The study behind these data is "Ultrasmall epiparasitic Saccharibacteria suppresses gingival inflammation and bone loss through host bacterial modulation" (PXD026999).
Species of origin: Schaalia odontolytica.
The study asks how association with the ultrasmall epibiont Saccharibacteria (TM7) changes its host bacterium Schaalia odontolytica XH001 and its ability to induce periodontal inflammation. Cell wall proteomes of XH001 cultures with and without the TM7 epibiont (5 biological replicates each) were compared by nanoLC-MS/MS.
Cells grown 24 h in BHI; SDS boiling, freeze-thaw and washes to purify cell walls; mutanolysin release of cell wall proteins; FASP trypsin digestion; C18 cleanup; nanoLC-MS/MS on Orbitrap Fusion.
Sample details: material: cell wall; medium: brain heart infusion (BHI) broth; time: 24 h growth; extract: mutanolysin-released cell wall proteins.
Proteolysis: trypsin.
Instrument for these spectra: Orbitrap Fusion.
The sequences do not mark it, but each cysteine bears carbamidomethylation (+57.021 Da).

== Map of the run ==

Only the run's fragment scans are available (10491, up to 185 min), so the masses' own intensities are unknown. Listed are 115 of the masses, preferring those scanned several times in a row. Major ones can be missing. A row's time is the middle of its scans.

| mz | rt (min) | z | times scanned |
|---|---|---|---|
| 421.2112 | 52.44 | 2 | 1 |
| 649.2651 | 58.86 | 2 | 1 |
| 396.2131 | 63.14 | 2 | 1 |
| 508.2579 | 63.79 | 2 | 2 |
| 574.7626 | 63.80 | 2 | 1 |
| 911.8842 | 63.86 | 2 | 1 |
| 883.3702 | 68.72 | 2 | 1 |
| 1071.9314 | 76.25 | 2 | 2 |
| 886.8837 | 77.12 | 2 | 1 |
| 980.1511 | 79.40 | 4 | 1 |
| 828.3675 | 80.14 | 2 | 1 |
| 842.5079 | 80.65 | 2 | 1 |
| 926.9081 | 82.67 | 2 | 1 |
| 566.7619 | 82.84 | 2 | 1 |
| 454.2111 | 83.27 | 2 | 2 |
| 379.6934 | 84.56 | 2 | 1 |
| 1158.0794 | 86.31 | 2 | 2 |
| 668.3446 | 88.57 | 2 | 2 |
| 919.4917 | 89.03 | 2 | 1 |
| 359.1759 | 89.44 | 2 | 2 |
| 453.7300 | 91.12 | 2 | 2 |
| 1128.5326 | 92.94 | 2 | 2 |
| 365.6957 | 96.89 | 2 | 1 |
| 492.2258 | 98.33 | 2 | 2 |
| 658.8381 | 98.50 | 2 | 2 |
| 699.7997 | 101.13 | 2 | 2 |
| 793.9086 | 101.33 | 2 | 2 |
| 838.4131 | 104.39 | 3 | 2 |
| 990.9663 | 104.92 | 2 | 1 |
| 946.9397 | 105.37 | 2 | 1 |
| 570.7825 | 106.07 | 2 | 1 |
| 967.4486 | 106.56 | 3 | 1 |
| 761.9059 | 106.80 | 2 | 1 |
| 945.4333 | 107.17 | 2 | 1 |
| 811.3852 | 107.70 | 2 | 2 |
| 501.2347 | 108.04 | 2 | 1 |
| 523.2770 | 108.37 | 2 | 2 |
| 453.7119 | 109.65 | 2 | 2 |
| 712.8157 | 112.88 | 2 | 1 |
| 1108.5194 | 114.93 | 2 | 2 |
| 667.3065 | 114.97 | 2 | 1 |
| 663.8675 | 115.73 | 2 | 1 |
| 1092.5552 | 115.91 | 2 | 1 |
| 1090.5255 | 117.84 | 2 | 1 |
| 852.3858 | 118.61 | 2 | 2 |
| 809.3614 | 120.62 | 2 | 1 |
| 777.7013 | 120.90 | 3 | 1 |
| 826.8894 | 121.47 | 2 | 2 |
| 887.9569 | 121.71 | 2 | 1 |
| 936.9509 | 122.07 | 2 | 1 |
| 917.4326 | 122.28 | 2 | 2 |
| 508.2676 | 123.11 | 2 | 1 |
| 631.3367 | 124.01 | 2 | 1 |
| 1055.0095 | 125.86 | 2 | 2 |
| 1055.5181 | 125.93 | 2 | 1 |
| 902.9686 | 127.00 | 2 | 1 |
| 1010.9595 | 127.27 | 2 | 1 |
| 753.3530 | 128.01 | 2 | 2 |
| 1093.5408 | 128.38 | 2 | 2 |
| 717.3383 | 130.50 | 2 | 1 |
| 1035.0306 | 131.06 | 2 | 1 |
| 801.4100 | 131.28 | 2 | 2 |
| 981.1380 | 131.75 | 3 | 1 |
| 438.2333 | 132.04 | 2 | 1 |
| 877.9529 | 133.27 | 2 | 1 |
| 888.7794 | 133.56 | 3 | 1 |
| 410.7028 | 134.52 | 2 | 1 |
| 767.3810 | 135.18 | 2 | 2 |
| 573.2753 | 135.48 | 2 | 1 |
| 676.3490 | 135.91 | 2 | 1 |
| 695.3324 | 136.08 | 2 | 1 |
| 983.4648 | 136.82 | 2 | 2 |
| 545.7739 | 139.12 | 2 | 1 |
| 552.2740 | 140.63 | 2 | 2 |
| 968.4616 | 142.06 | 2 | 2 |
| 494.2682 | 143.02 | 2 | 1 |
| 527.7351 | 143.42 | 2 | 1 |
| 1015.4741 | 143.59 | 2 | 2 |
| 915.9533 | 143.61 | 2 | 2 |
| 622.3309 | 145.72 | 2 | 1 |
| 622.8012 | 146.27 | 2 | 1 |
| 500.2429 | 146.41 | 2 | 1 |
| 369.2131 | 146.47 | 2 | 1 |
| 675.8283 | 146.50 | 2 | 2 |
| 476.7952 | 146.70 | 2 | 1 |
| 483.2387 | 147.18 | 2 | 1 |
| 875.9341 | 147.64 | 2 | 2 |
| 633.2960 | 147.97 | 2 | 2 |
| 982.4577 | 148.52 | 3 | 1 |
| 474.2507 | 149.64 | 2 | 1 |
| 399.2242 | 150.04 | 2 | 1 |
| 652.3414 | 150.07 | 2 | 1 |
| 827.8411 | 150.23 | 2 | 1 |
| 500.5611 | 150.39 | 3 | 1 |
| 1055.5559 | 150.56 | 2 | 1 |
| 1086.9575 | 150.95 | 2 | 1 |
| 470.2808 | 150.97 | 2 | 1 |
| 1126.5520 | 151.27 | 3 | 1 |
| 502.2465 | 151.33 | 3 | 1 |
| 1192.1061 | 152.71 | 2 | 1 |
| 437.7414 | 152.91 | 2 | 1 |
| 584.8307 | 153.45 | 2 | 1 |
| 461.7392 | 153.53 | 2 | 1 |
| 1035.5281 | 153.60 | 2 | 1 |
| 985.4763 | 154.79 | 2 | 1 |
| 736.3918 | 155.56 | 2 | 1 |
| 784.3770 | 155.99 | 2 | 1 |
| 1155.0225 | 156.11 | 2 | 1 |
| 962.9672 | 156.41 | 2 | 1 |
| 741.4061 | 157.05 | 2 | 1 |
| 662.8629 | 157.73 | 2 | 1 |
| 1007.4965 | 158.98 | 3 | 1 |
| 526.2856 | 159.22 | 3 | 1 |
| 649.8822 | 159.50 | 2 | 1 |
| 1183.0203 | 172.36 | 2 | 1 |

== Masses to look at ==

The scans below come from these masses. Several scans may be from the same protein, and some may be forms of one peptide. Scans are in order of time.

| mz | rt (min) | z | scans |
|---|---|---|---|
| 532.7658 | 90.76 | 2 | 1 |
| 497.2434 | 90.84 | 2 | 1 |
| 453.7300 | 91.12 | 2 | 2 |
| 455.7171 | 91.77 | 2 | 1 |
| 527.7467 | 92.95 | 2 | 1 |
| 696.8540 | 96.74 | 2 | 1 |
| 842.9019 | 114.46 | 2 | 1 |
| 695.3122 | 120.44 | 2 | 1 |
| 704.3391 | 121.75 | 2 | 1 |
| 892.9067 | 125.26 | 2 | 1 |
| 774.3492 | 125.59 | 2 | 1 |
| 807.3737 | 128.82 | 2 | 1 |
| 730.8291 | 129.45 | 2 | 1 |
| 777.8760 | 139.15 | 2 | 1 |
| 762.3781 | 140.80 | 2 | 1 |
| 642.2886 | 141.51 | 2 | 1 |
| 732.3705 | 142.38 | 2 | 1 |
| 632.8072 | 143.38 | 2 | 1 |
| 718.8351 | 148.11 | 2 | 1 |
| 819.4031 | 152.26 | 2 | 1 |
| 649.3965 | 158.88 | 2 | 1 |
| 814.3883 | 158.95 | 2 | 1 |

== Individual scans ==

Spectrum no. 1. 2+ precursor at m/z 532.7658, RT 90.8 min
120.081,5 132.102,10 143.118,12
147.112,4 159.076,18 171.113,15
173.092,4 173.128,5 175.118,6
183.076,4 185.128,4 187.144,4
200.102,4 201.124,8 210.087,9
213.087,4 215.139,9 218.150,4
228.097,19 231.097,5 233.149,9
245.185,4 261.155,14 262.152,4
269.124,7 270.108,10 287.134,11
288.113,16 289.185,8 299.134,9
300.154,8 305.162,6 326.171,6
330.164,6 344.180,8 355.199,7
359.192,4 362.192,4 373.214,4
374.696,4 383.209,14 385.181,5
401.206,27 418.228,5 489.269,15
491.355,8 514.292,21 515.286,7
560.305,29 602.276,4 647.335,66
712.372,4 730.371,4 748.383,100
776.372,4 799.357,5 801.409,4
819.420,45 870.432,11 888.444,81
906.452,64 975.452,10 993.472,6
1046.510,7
Peak labels:
* 147.11 = y1
* 159.08 = b2
* 173.09 = int AT
* 201.12 = y2-NH3
* 218.15 = y2
* 228.10 = b3-H2O
* 289.19 = y3
* 299.13 = b4-H2O
* 374.70 = y8²⁺
* 401.21 = y4-NH3
* 418.23 = y4
* 489.27 = y5
* 560.31 = y6
* 647.34 = y7
* 730.37 = y8-H2O
* 748.38 = y8
* 801.41 = y9-H2O
* 819.42 = y9
* 888.44 = y10-H2O
* 906.45 = y10
* 993.47 = y11
Proposed peptide: ASSATSAAEAAK
Estimated probability: 0.99
Protein: ABC transporter substrate-binding protein (APY09_03500, A0A0V8RZI8)

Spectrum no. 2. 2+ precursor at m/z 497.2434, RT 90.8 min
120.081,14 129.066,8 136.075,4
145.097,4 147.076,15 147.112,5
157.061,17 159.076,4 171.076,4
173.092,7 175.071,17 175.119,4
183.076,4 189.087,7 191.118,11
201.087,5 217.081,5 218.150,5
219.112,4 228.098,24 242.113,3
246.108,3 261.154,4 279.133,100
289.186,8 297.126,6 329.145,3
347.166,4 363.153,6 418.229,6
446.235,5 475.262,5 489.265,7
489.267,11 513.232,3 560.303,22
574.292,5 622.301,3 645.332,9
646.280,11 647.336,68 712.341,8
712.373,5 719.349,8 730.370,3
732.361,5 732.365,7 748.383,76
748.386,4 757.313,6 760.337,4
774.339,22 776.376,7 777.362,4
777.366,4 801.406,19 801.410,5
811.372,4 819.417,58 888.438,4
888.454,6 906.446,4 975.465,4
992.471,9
Against scan 1, the neutral mass is about 71.04 Da lighter. Shared peaks include scan 1's y3, y4, y5, y6, y7, y8, y9 and y10.
Peak labels:
* 145.10 = int AT-CO
* 147.08 = a2
* 147.11 = y1
* 157.06 = b2-H2O
* 159.08 = int SA
* 171.08 = int TS-H2O
* 173.09 = int AT
* 175.07 = b2
* 183.08 = int AE-H2O
* 189.09 = int TS
* 201.09 = int AE
* 218.15 = y2
* 228.10 = b3-H2O
* 246.11 = b3
* 289.19 = y3
* 329.15 = b4-H2O
* 418.23 = y4
* 489.27 = y5
* 560.30 = y6
* 647.34 = y7
* 730.37 = y8-H2O
* 748.38 = y8
* 801.41 = y9-H2O
* 819.42 = y9
* 888.44 = y10-H2O
* 906.45 = y10
Proposed peptide: SSATSAAEAAK
Estimated probability: 0.90
Protein: ABC transporter substrate-binding protein (APY09_03500, A0A0V8RZI8)

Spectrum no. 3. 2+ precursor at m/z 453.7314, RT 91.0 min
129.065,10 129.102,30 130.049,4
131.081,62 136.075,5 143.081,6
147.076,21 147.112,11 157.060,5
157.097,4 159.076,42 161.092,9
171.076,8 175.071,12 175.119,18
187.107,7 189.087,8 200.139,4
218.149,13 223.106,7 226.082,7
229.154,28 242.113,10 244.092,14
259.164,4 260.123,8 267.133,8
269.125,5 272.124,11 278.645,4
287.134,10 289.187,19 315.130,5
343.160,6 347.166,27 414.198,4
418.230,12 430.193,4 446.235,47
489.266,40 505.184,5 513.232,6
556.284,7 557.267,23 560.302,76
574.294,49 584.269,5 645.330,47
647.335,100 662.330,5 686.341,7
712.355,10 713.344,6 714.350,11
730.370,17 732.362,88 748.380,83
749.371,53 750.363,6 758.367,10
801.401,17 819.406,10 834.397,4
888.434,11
Relative to scan 2, this peptide measures about 87.02 Da lighter. Shared peaks include scan 2's y1, y2, y3, y4, y5, y6, y7 and y8.
Peak labels:
* 129.10 = y1-H2O
* 131.08 = a2
* 143.08 = int AA
* 147.11 = y1
* 159.08 = b2
* 161.09 = int TS-CO
* 171.08 = int TS-H2O
* 189.09 = int TS
* 200.14 = y2-H2O
* 218.15 = y2
* 242.11 = b3-H2O
* 260.12 = b3
* 272.12 = int AAE
* 289.19 = y3
* 343.16 = int AAEA
* 418.23 = y4
* 489.27 = y5
* 560.30 = y6
* 647.34 = y7
* 730.37 = y8-H2O
* 748.38 = y8
* 801.40 = y9-H2O
Proposed peptide: SATSAAEAAK
Estimated probability: 0.99
Protein: ABC transporter substrate-binding protein (APY09_03500, A0A0V8RZI8)

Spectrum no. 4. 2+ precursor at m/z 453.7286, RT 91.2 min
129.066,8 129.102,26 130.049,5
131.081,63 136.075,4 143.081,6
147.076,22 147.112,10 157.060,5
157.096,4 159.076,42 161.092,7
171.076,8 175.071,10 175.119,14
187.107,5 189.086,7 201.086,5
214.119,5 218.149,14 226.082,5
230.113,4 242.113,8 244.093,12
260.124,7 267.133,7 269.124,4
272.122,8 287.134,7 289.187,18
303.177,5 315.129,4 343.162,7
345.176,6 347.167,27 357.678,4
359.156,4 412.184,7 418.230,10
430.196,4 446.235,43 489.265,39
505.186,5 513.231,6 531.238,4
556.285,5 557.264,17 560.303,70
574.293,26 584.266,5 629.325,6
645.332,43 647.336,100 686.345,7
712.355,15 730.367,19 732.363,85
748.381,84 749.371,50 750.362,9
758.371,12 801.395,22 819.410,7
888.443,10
Same precursor as scan 3 and at about the same time. The peaks in common include scan 3's y1, y2, y3, y4, y5, y6, y7 and y8.
Peak labels:
* 129.10 = y1-H2O
* 131.08 = a2
* 143.08 = int AA
* 147.11 = y1
* 159.08 = b2
* 161.09 = int TS-CO
* 171.08 = int TS-H2O
* 189.09 = int TS
* 201.09 = int AE
* 218.15 = y2
* 230.11 = int SAA
* 242.11 = b3-H2O
* 260.12 = b3
* 272.12 = int AAE
* 289.19 = y3
* 343.16 = int AAEA
* 359.16 = int SAAE
* 418.23 = y4
* 489.27 = y5
* 560.30 = y6
* 629.33 = y7-H2O
* 647.34 = y7
* 730.37 = y8-H2O
* 748.38 = y8
Proposed peptide: SATSAAEAAK
Estimated probability: 0.99
Protein: ABC transporter substrate-binding protein (APY09_03500, A0A0V8RZI8)

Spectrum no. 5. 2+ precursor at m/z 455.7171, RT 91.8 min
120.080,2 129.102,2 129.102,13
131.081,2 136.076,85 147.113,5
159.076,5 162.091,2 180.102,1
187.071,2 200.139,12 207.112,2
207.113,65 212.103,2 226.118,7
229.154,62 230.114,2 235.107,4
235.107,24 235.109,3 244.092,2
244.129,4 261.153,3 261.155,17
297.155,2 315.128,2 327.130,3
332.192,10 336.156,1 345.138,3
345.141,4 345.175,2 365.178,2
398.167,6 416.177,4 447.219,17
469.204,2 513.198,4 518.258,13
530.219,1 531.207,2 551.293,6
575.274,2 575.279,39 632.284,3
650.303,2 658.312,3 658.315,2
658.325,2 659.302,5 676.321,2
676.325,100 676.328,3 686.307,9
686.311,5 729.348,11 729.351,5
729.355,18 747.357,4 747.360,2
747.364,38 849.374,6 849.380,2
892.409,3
Peak labels:
* 129.10 = y1-H2O
* 131.08 = int TG-CO
* 136.08 = imm Y
* 147.11 = y1
* 159.08 = int TG
* 187.07 = int AD
* 207.11 = a2
* 212.10 = int ATG-H2O
* 230.11 = int ATG
* 235.11 = b2
* 244.09 = int GAD
* 244.13 = y2-NH3
* 261.16 = y2
* 315.13 = int GADA
* 332.19 = y3
* 336.16 = b3
* 345.14 = int TGAD
* 365.18 = y8-H2O²⁺
* 447.22 = y4
* 518.26 = y5
* 575.28 = y6
* 658.32 = y7-H2O
* 659.30 = y7-NH3
* 676.33 = y7
* 729.35 = y8-H2O
* 747.36 = y8
Proposed peptide: YATGADANK
Estimated probability: 0.99
Protein: ABC transporter substrate-binding protein (APY09_03500, A0A0V8RZI8)

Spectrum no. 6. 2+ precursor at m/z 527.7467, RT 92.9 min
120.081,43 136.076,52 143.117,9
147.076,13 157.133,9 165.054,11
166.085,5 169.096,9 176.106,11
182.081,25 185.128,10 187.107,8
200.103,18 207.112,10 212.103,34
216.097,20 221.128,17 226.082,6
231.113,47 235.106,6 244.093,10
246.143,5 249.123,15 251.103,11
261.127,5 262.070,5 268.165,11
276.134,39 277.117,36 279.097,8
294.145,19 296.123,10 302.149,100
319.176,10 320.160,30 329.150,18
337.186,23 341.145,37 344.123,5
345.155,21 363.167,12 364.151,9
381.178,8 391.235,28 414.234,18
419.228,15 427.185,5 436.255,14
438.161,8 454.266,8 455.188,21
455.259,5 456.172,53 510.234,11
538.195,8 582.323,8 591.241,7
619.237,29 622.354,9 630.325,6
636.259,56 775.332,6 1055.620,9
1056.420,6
Peak labels:
* 120.08 = imm F
* 136.08 = imm Y
* 182.08 = y1
* 221.13 = a2
* 231.11 = b2-H2O
* 249.12 = b2
* 268.17 = int AVP
* 279.10 = y2-NH3
* 296.12 = y2
* 302.15 = b3-H2O
* 320.16 = b3
* 341.15 = int PNE
* 391.24 = a4
* 419.23 = b4
* 455.19 = int PNEN
* 619.24 = y5-NH3
* 630.33 = b6
* 636.26 = y5
Proposed peptide: FTAVPNENY
Estimated probability: 0.99
Protein: ABC transporter substrate-binding protein (APY09_03500, A0A0V8RZI8)

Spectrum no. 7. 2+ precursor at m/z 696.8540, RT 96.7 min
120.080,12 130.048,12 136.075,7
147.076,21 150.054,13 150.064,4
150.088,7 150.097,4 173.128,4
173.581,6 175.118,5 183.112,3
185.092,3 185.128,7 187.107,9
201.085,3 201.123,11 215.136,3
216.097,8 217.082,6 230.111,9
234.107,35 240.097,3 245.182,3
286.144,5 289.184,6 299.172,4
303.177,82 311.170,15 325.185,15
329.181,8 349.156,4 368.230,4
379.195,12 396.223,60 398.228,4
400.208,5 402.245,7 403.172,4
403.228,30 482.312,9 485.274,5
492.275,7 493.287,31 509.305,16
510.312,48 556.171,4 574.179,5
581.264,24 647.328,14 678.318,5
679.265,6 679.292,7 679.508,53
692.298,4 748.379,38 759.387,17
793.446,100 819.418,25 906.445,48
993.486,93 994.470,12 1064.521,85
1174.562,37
Against scan 1, this peptide measures about 328.18 Da heavier. Recurring here: that scan's y3, y7, y8, y9, y10 and y11.
Peak labels:
* 173.13 = a2
* 183.11 = b2-H2O
* 201.12 = b2
* 230.11 = int SAA
* 289.18 = y3
* 311.17 = b3-H2O
* 329.18 = b3
* 647.33 = y7
* 748.38 = y8
* 819.42 = y9
* 906.45 = y10
* 993.49 = y11
* 1064.52 = y12
* 1174.56 = y13-H2O
Proposed peptide: VTQASSATSAAEAAK
Estimated probability: 0.99
Protein: ABC transporter substrate-binding protein (APY09_03500, A0A0V8RZI8)

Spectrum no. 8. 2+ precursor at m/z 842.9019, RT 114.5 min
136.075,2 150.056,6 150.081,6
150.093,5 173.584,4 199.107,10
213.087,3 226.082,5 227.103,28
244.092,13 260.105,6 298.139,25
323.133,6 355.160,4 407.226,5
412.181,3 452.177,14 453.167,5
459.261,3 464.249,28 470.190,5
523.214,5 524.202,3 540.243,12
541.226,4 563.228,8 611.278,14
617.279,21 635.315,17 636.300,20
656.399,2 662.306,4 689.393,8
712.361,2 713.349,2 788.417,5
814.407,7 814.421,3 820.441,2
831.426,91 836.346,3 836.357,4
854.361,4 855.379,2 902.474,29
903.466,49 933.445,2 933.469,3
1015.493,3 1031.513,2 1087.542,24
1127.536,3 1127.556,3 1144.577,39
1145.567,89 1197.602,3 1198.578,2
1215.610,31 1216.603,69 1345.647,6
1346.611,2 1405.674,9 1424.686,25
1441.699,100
Peak labels:
* 136.08 = imm Y
* 199.11 = int PE-CO
* 226.08 = b2-H2O
* 227.10 = int PE
* 244.09 = b2
* 298.14 = int PEA
* 323.13 = b3-H2O
* 355.16 = int PEAG
* 407.23 = y3
* 412.18 = int NPEA
* 452.18 = b4-H2O
* 453.17 = b4-NH3
* 464.25 = y4
* 470.19 = b4
* 523.21 = b5-H2O
* 524.20 = b5-NH3
* 540.24 = int PEAGGQ
* 541.23 = b5
* 635.32 = y6
* 712.36 = y15-H2O²⁺
* 814.41 = y8-NH3
* 831.43 = y8
* 836.36 = b9-H2O
* 854.36 = b9
* 902.47 = y9
* 1087.54 = y11
* 1127.56 = y12-NH3
* 1144.58 = y12
* 1198.58 = y13-NH3
* 1215.61 = y13
* 1424.69 = y15-NH3
* 1441.70 = y15
Proposed peptide: ENPEAGGQAPVGNGPYK
Estimated probability: 0.99
Protein: ABC transporter substrate-binding protein (APY09_03500, A0A0V8RZI8)

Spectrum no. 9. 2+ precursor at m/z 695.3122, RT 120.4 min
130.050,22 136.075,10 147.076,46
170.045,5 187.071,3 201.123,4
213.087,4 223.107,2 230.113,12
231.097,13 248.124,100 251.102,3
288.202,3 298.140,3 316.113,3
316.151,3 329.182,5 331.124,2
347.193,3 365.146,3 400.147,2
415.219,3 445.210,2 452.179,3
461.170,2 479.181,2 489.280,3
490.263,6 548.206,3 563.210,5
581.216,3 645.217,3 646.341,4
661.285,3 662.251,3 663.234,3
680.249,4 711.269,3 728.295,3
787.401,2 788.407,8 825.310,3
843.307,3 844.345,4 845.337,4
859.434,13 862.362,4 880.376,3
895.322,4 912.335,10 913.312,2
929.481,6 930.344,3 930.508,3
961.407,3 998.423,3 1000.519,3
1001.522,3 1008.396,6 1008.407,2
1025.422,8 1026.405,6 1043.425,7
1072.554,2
Peak labels:
* 130.05 = y1-NH3
* 136.08 = imm Y
* 147.08 = y1
* 201.12 = int SL
* 223.11 = a2
* 230.11 = y2-H2O
* 231.10 = y2-NH3
* 248.12 = y2
* 251.10 = b2
* 298.14 = int DSL-H2O
* 316.15 = int DSL
* 329.18 = y3-H2O
* 331.12 = int NSE
* 347.19 = y3
* 365.15 = b3
* 415.22 = int DSLV
* 452.18 = b4
* 563.21 = b5-H2O
* 581.22 = b5
* 711.27 = b6-NH3
* 728.30 = b6
* 825.31 = b7-H2O
* 843.31 = b7
* 912.34 = b8-H2O
* 913.31 = b8-NH3
* 930.34 = b8
* 1025.42 = b9-H2O
* 1026.41 = b9-NH3
* 1043.43 = b9
Proposed peptide: YSNSEFDSLVTQ
Estimated probability: 0.99
Protein: ABC transporter substrate-binding protein (APY09_03500, A0A0V8RZI8)

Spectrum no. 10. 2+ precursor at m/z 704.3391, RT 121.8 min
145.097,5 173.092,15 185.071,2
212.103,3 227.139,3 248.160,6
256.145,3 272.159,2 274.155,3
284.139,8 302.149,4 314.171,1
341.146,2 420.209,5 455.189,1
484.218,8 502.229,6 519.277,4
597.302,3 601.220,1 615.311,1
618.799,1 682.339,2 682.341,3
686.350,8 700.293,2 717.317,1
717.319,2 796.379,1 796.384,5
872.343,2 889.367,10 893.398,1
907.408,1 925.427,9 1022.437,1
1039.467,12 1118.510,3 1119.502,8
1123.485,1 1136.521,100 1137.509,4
Peak labels:
* 145.10 = a2
* 173.09 = b2
* 212.10 = int PN
* 248.16 = y2
* 272.16 = b3
* 341.15 = int PNE
* 420.21 = y4
* 455.19 = int PNEN
* 519.28 = y5
* 682.34 = y6
* 717.32 = int PNENYV
* 796.38 = y7
* 907.41 = y8-H2O
* 925.43 = y8
* 1022.44 = y9-NH3
* 1039.47 = y9
* 1118.51 = y10-H2O
* 1119.50 = y10-NH3
* 1136.52 = y10
Proposed peptide: TAVPNENYVGDTK
Estimated probability: 0.99
Protein: ABC transporter substrate-binding protein (APY09_03500, A0A0V8RZI8)

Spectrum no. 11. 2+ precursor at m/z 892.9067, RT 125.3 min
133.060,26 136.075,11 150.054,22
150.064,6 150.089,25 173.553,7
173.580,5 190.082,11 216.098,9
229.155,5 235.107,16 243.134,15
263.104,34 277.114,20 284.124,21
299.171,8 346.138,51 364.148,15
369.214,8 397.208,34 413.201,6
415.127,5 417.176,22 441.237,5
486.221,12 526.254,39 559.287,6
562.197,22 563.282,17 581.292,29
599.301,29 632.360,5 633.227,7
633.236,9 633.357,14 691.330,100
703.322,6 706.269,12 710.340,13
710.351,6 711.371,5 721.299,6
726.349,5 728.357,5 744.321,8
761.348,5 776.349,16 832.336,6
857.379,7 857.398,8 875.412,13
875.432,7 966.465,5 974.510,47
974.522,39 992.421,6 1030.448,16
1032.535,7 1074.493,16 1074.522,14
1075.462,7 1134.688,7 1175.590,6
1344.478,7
Peak labels:
* 133.06 = y1
* 136.08 = imm Y
* 190.08 = y2
* 235.11 = a2
* 263.10 = b2
* 277.11 = y3
* 299.17 = int ANL
* 346.14 = b3-H2O
* 364.15 = b3
* 417.18 = b4-H2O
* 441.24 = int PTLE
* 728.36 = b7-H2O
* 857.40 = b8-H2O
* 875.41 = b8
Proposed peptide: DFTAPTLEGYDANLSGN
Estimated probability: 0.45
Also possible: DFTAPTLEGYDANISGN 0.45
Protein: ABC transporter substrate-binding protein (APY09_03500, A0A0V8RZI8)

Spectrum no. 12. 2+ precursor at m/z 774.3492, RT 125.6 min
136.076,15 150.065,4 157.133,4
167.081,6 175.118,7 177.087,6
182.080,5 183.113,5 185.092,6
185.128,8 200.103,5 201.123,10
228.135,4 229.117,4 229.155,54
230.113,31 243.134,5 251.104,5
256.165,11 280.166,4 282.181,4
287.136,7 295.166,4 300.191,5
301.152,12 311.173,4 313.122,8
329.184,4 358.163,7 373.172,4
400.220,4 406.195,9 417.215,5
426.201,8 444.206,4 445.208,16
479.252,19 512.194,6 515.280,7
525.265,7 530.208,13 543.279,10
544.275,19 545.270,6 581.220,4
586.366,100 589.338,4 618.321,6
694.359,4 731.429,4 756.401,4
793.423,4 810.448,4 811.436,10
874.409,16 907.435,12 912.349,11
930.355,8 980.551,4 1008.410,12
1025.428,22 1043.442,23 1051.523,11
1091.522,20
Relative to scan 9, the neutral mass is about 158.07 Da heavier. The peaks in common include scan 9's b2, b5, b8 and b9. Shifted by that mass: scan 9's y2 to 406.20 (y4 here).
Peak labels:
* 136.08 = imm Y
* 177.09 = y2
* 251.10 = b2
* 287.14 = y3-H2O
* 406.20 = y4
* 581.22 = b5
* 912.35 = b8-H2O
* 930.36 = b8
* 1025.43 = b9-H2O
* 1043.44 = b9
Proposed peptide: YSNSEFDSLVTQAS
Estimated probability: 0.85
Protein: ABC transporter substrate-binding protein (APY09_03500, A0A0V8RZI8)

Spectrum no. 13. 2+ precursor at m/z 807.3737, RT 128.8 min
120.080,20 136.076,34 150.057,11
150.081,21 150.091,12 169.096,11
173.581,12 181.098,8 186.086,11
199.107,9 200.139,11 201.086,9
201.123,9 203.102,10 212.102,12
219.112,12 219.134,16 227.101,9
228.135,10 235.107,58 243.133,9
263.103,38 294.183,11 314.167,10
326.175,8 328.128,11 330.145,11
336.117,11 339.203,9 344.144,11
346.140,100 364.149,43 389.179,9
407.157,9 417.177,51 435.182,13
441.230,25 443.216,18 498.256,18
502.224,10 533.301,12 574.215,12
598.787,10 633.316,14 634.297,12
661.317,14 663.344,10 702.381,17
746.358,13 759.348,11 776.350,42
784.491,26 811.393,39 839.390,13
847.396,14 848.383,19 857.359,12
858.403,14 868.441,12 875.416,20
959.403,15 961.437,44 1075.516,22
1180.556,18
Peak labels:
* 120.08 = imm F
* 136.08 = imm Y
* 201.12 = y2-H2O
* 219.13 = y2
* 235.11 = a2
* 263.10 = b2
* 336.12 = int GYD
* 346.14 = b3-H2O
* 364.15 = b3
* 407.16 = int GYDA
* 417.18 = b4-H2O
* 435.18 = b4
* 498.26 = int PTLEG
* 502.22 = y5-NH3
* 661.32 = int PTLEGY
* 746.36 = b7
* 875.42 = b8
Proposed peptide: DFTAPTLEGYDANLS
Estimated probability: 0.40
Also possible: DFTAPTLEGYDANIS 0.40
Protein: ABC transporter substrate-binding protein (APY09_03500, A0A0V8RZI8), if the peptide is right

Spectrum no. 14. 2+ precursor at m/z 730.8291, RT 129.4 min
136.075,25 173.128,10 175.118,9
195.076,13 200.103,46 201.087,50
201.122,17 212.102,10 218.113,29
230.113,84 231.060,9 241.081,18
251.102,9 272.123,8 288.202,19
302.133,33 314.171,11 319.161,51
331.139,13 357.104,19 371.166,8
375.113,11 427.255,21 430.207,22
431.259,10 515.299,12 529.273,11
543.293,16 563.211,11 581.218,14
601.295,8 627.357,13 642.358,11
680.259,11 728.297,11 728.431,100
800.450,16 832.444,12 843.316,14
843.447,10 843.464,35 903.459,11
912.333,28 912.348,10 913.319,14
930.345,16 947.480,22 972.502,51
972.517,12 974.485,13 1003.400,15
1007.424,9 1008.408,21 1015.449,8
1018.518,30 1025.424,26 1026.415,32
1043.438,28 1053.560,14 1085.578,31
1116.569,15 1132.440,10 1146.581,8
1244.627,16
Against scan 9, the neutral mass is about 71.03 Da heavier. Shared peaks include that scan's b2, b5, b7, b8 and b9. Shifted by that mass: scan 9's y1 to 218.11 (y2 here), y2 to 319.16 (y3 here).
Peak labels:
* 136.08 = imm Y
* 200.10 = y2-H2O
* 201.09 = y2-NH3
* 218.11 = y2
* 251.10 = b2
* 302.13 = y3-NH3
* 319.16 = y3
* 563.21 = b5-H2O
* 581.22 = b5
* 843.32 = b7
* 912.33 = b8-H2O
* 913.32 = b8-NH3
* 930.35 = b8
* 1025.42 = b9-H2O
* 1043.44 = b9
Proposed peptide: YSNSEFDSLVTQA
Estimated probability: 0.99
Protein: ABC transporter substrate-binding protein (APY09_03500, A0A0V8RZI8)

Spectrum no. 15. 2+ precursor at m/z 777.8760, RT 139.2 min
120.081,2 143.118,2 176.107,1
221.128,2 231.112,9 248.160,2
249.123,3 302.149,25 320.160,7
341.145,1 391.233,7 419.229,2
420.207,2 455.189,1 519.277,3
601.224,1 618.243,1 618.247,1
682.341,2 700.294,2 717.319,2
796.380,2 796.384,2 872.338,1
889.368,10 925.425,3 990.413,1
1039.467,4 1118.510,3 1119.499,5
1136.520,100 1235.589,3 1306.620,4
Against scan 10, this peptide measures about 147.07 Da heavier. Shared peaks include that scan's y2, y4, y5, y6, y7, y8, y9 and y10. Moved by the same mass: that scan's b2 to 320.16 (b3 here), b3 to 419.23 (b4 here).
Peak labels:
* 120.08 = imm F
* 221.13 = a2
* 231.11 = b2-H2O
* 248.16 = y2
* 249.12 = b2
* 302.15 = b3-H2O
* 320.16 = b3
* 341.15 = int PNE
* 391.23 = a4
* 419.23 = b4
* 420.21 = y4
* 455.19 = int PNEN
* 519.28 = y5
* 618.25 = int PNENY
* 682.34 = y6
* 717.32 = int PNENYV
* 796.38 = y7
* 925.43 = y8
* 1039.47 = y9
* 1118.51 = b10-NH3
* 1119.50 = y10-NH3
* 1136.52 = y10
* 1235.59 = y11
* 1306.62 = y12
Proposed peptide: FTAVPNENYVGDTK
Estimated probability: 0.99
Protein: ABC transporter substrate-binding protein (APY09_03500, A0A0V8RZI8)

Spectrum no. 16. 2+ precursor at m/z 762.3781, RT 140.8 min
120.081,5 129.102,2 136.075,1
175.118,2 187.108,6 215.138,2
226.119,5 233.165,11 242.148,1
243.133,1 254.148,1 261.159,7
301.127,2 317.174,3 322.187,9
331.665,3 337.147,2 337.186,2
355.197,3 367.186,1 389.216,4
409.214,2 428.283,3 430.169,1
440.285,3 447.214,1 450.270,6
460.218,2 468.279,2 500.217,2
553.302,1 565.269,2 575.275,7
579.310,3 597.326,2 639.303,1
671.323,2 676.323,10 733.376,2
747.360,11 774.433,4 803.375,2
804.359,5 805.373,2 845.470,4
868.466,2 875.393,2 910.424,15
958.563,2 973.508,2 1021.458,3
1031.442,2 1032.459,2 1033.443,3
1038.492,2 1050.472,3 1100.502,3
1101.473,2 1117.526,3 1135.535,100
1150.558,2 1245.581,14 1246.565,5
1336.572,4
Relative to scan 5, the neutral mass is about 613.32 Da heavier. The peaks in common include that scan's y4, y6, y7 and y8.
Peak labels:
* 120.08 = imm F
* 129.10 = y1-H2O
* 136.08 = imm Y
* 226.12 = int QP
* 233.17 = a2
* 242.15 = int LQ
* 261.16 = b2
* 389.22 = b3
* 447.21 = y4
* 460.22 = int PQYA
* 575.28 = y6
* 676.32 = y7
* 747.36 = y8
* 910.42 = y9
* 1021.46 = y10-NH3
* 1117.53 = y11-H2O
* 1135.54 = y11
* 1245.58 = b12-H2O
* 1246.57 = b12-NH3
Proposed peptide: FLQPQYATGADANK
Estimated probability: 0.99
Protein: ABC transporter substrate-binding protein (APY09_03500, A0A0V8RZI8)

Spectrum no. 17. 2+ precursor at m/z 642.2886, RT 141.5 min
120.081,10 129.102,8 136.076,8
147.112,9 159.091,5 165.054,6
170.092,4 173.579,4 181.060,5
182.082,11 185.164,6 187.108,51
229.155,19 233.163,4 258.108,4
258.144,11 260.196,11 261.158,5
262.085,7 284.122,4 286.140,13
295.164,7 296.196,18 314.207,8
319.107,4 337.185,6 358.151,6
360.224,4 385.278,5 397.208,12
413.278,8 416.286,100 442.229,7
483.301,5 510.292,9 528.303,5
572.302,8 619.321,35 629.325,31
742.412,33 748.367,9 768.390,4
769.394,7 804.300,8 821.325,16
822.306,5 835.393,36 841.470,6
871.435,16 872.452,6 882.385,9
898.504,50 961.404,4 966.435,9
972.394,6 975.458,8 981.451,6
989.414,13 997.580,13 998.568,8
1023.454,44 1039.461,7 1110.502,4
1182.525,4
Peak labels:
* 136.08 = imm Y
* 159.09 = imm W
* 182.08 = y1
* 295.16 = y2
* 358.15 = b3
* 804.30 = b7-NH3
* 821.33 = b7
* 972.39 = b9-NH3
* 989.41 = b9
Proposed peptide: NGWQGDYPALY
Estimated probability: 0.70
Protein: ABC transporter substrate-binding protein (APY09_03500, A0A0V8RZI8), if the peptide is right

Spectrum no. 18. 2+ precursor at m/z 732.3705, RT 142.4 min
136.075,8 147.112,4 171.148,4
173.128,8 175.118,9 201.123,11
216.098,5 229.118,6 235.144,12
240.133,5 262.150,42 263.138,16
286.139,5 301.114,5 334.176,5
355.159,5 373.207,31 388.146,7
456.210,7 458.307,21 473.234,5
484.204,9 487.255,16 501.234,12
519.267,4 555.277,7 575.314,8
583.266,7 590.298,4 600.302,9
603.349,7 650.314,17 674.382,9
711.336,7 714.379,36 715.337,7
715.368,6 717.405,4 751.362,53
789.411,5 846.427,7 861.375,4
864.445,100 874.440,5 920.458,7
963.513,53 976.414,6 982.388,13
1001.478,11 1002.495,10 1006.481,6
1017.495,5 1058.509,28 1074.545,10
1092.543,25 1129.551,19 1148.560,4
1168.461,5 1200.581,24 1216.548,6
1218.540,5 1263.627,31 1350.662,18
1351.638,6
Peak labels:
* 136.08 = imm Y
* 147.11 = y1
* 173.13 = a2
* 201.12 = b2
* 229.12 = int EV
* 240.13 = b3-H2O
* 301.11 = int GNE
* 355.16 = b4-NH3
* 373.21 = y3
* 388.15 = int SGNE
* 473.23 = a5
* 484.20 = b5-NH3
* 487.26 = y4
* 501.23 = b5
* 583.27 = b6-NH3
* 600.30 = b6
* 650.31 = y5
* 751.36 = y6
* 846.43 = y7-H2O
* 864.45 = y7
* 963.51 = y8
* 1074.55 = y9-H2O
* 1092.54 = y9
* 1263.63 = y11
* 1350.66 = y12
Proposed peptide: LSGNEVLTYNPEK
Estimated probability: 0.99
Protein: ABC transporter substrate-binding protein (APY09_03500, A0A0V8RZI8)

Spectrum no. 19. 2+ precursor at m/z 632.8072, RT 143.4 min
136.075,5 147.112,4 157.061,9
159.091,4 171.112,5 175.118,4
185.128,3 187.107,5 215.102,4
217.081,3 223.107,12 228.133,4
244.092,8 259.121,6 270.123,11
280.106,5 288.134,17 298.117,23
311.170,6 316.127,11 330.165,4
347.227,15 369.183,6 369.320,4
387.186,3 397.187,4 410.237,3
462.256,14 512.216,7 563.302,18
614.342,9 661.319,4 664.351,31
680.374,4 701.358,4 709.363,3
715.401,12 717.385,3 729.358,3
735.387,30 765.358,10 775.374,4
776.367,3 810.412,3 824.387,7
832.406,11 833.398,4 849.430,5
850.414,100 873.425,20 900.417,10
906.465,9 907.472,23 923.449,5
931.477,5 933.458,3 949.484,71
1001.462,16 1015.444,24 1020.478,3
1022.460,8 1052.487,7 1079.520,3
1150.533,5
Peak labels:
* 147.11 = y1
* 159.09 = imm W
* 187.11 = int VD-CO
* 215.10 = int VD
* 217.08 = int TN(deam)
* 288.13 = a2
* 298.12 = b2-H2O
* 316.13 = b2
* 347.23 = y3
* 387.19 = int VDAT
* 397.19 = b3-H2O
* 462.26 = y4
* 512.22 = b4-H2O
* 563.30 = y5
* 664.35 = y6
* 717.39 = y7-H2O
* 735.39 = y7
* 832.41 = y8-H2O
* 833.40 = y8-NH3
* 850.41 = y8
* 931.48 = y9-H2O
* 949.48 = y9
Proposed peptide: EWVDATTN(deam)SIK
Estimated probability: 0.99
Protein: ABC transporter substrate-binding protein (APY09_03500, A0A0V8RZI8)

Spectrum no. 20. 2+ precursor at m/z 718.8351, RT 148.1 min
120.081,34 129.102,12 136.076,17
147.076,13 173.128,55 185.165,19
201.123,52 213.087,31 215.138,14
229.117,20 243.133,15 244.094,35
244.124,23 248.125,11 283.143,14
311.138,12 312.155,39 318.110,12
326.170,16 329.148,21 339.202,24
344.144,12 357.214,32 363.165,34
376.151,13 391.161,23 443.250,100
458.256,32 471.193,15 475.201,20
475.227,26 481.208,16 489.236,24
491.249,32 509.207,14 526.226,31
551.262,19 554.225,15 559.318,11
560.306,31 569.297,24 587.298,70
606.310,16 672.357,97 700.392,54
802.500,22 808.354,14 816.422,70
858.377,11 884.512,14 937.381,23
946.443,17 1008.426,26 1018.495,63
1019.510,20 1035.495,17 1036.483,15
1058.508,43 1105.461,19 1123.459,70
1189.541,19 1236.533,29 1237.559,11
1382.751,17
Peak labels:
* 147.08 = y2
* 173.13 = a2
* 201.12 = b2
* 248.13 = y3
* 318.11 = int GEM
* 808.35 = y8
* 937.38 = y9
* 1008.43 = y10
* 1058.51 = b10
* 1105.46 = y11-H2O
* 1123.46 = y11
* 1189.54 = b11
* 1236.53 = y12
Proposed peptide: SLLDAEDKGEMTGA
Estimated probability: 0.99
Protein: ABC transporter substrate-binding protein (APY09_03500, A0A0V8RZI8)

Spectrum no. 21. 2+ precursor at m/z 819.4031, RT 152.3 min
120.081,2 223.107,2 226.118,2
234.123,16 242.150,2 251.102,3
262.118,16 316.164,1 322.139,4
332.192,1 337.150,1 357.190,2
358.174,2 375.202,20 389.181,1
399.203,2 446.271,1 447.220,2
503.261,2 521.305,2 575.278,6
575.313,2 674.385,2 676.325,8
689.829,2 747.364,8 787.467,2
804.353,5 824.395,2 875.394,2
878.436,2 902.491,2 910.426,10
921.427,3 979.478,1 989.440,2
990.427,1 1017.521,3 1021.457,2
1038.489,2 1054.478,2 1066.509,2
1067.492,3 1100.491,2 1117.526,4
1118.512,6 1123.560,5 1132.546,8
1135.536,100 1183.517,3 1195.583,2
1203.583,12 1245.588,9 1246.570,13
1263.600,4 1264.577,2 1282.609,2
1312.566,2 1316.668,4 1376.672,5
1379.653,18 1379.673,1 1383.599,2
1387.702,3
Relative to scan 16, the neutral mass is about 114.05 Da heavier. The peaks in common include that scan's y4, y6, y7, y8, y9 and y11. Shifted by that mass: scan 16's b2 to 375.20 (b3 here), b3 to 503.26 (b4 here).
Peak labels:
* 120.08 = imm F
* 226.12 = int QP
* 234.12 = a2
* 242.15 = int LQ
* 262.12 = b2
* 332.19 = y3
* 357.19 = b3-H2O
* 358.17 = b3-NH3
* 375.20 = b3
* 389.18 = int PQY
* 447.22 = y4
* 503.26 = b4
* 575.28 = y6
* 676.33 = y7
* 747.36 = y8
* 910.43 = y9
* 1021.46 = y10-NH3
* 1038.49 = y10
* 1117.53 = y11-H2O
* 1118.51 = y11-NH3
* 1135.54 = y11
* 1245.59 = y12-H2O
* 1246.57 = y12-NH3
* 1263.60 = y12
* 1376.67 = y13
Proposed peptide: NFLQPQYATGADANK
Estimated probability: 0.99
Protein: ABC transporter substrate-binding protein (APY09_03500, A0A0V8RZI8)

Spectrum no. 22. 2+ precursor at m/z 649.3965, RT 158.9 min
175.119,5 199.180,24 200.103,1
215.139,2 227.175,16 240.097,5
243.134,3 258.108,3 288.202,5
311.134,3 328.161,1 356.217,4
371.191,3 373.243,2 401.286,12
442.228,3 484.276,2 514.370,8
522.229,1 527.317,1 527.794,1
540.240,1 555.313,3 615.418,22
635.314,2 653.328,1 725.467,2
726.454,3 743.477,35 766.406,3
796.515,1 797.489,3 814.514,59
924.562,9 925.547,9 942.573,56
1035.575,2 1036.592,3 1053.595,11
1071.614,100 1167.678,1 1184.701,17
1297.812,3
Peak labels:
* 175.12 = y1
* 199.18 = a2
* 200.10 = int QA
* 215.14 = int TI
* 227.18 = b2
* 240.10 = int EQ-H2O
* 243.13 = int LE
* 258.11 = int EQ
* 288.20 = y2
* 328.16 = int QAQ
* 356.22 = b3
* 371.19 = int LEQ
* 401.29 = y3
* 442.23 = int LEQA
* 484.28 = b4
* 514.37 = y4
* 527.32 = a5
* 527.79 = y9-NH3²⁺
* 555.31 = b5
* 615.42 = y5
* 725.47 = y6-H2O
* 726.45 = y6-NH3
* 743.48 = y6
* 766.41 = b7-H2O
* 797.49 = y7-NH3
* 814.51 = y7
* 924.56 = y8-H2O
* 925.55 = y8-NH3
* 942.57 = y8
* 1053.60 = y9-H2O
* 1071.61 = y9
* 1167.68 = y10-NH3
* 1184.70 = y10
Proposed peptide: ILEQAQTILLR
Estimated probability: 0.99
Protein: ABC transporter substrate-binding protein (APY09_03500, A0A0V8RZI8)

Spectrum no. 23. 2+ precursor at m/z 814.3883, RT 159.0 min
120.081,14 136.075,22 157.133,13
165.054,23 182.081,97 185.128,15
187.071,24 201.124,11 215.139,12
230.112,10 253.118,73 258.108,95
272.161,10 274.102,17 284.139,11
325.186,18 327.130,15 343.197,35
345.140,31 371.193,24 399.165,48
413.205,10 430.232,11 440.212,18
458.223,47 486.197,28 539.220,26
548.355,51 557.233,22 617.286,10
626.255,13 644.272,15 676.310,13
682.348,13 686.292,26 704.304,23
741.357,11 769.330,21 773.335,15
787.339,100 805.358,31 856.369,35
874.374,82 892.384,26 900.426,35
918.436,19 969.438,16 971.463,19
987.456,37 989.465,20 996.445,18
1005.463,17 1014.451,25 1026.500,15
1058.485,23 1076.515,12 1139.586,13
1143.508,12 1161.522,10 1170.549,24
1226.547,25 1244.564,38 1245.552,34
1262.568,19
Peak labels:
* 120.08 = imm F
* 136.08 = imm Y
* 182.08 = y1
* 187.07 = b2
* 230.11 = a3
* 253.12 = y2
* 258.11 = b3
* 272.16 = int AIS
* 274.10 = int DGT
* 343.20 = a4
* 371.19 = b4
* 399.17 = int PWD
* 430.23 = a5
* 440.21 = b5-H2O
* 458.22 = b5
* 486.20 = int SPWD
* 557.23 = int PWDGT
* 704.30 = int PWDGTF
* 741.36 = b7
* 996.45 = b10-H2O
* 1014.45 = b10
* 1143.51 = b11-H2O
* 1161.52 = b11
* 1170.55 = y10
* 1244.56 = b12-H2O
* 1262.57 = b12
Proposed peptide: ADAISPWDGTFTIAY
Estimated probability: 0.99
Protein: ABC transporter substrate-binding protein (APY09_03500, A0A0V8RZI8)

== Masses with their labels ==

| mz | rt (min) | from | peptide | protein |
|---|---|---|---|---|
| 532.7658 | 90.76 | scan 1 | ASSATSAAEAAK | ABC transporter substrate-binding protein (A0A0V8RZI8) |
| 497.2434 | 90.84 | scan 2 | SSATSAAEAAK | ABC transporter substrate-binding protein (A0A0V8RZI8) |
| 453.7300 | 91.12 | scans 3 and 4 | SATSAAEAAK | ABC transporter substrate-binding protein (A0A0V8RZI8) |
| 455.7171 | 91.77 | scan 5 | YATGADANK | ABC transporter substrate-binding protein (A0A0V8RZI8) |
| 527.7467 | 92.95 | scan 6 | FTAVPNENY | ABC transporter substrate-binding protein (A0A0V8RZI8) |
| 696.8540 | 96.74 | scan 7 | VTQASSATSAAEAAK | ABC transporter substrate-binding protein (A0A0V8RZI8) |
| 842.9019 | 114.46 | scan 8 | ENPEAGGQAPVGNGPYK | ABC transporter substrate-binding protein (A0A0V8RZI8) |
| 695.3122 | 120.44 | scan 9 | YSNSEFDSLVTQ | ABC transporter substrate-binding protein (A0A0V8RZI8) |
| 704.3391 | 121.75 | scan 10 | TAVPNENYVGDTK | ABC transporter substrate-binding protein (A0A0V8RZI8) |
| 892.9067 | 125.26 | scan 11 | DFTAPTLEGYDANLSGN (I or L uncertain) | ABC transporter substrate-binding protein (A0A0V8RZI8) |
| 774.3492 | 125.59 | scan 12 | YSNSEFDSLVTQAS | ABC transporter substrate-binding protein (A0A0V8RZI8) |
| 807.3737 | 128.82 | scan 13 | DFTAPTLEGYDANLS (only a guess) | ABC transporter substrate-binding protein (A0A0V8RZI8), if the peptide is right |
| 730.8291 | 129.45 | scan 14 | YSNSEFDSLVTQA | ABC transporter substrate-binding protein (A0A0V8RZI8) |
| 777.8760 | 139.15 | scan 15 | FTAVPNENYVGDTK | ABC transporter substrate-binding protein (A0A0V8RZI8) |
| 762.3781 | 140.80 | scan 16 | FLQPQYATGADANK | ABC transporter substrate-binding protein (A0A0V8RZI8) |
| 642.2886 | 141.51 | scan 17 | NGWQGDYPALY (uncertain) | ABC transporter substrate-binding protein (A0A0V8RZI8), if the peptide is right |
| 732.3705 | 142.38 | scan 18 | LSGNEVLTYNPEK | ABC transporter substrate-binding protein (A0A0V8RZI8) |
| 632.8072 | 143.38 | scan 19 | EWVDATTN(deam)SIK | ABC transporter substrate-binding protein (A0A0V8RZI8) |
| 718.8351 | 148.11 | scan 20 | SLLDAEDKGEMTGA | ABC transporter substrate-binding protein (A0A0V8RZI8) |
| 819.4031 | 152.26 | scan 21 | NFLQPQYATGADANK | ABC transporter substrate-binding protein (A0A0V8RZI8) |
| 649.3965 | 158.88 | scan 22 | ILEQAQTILLR | ABC transporter substrate-binding protein (A0A0V8RZI8) |
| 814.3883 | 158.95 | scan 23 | ADAISPWDGTFTIAY | ABC transporter substrate-binding protein (A0A0V8RZI8) |

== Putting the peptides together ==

- Scans 1, 2, 3, 4, 5, 6, 7, 8, 9, 10, 11, 12, 14, 15, 16, 18, 19, 20, 21, 22 and 23: 20 peptides of ABC transporter substrate-binding protein (APY09_03500, A0A0V8RZI8). These scans cover residues 188-204, 217-230, 333-358, 366-380, 388-398, 415-428, 442-456 and 459-493 of its 532 residues. Scans 13 and 17 may belong here too.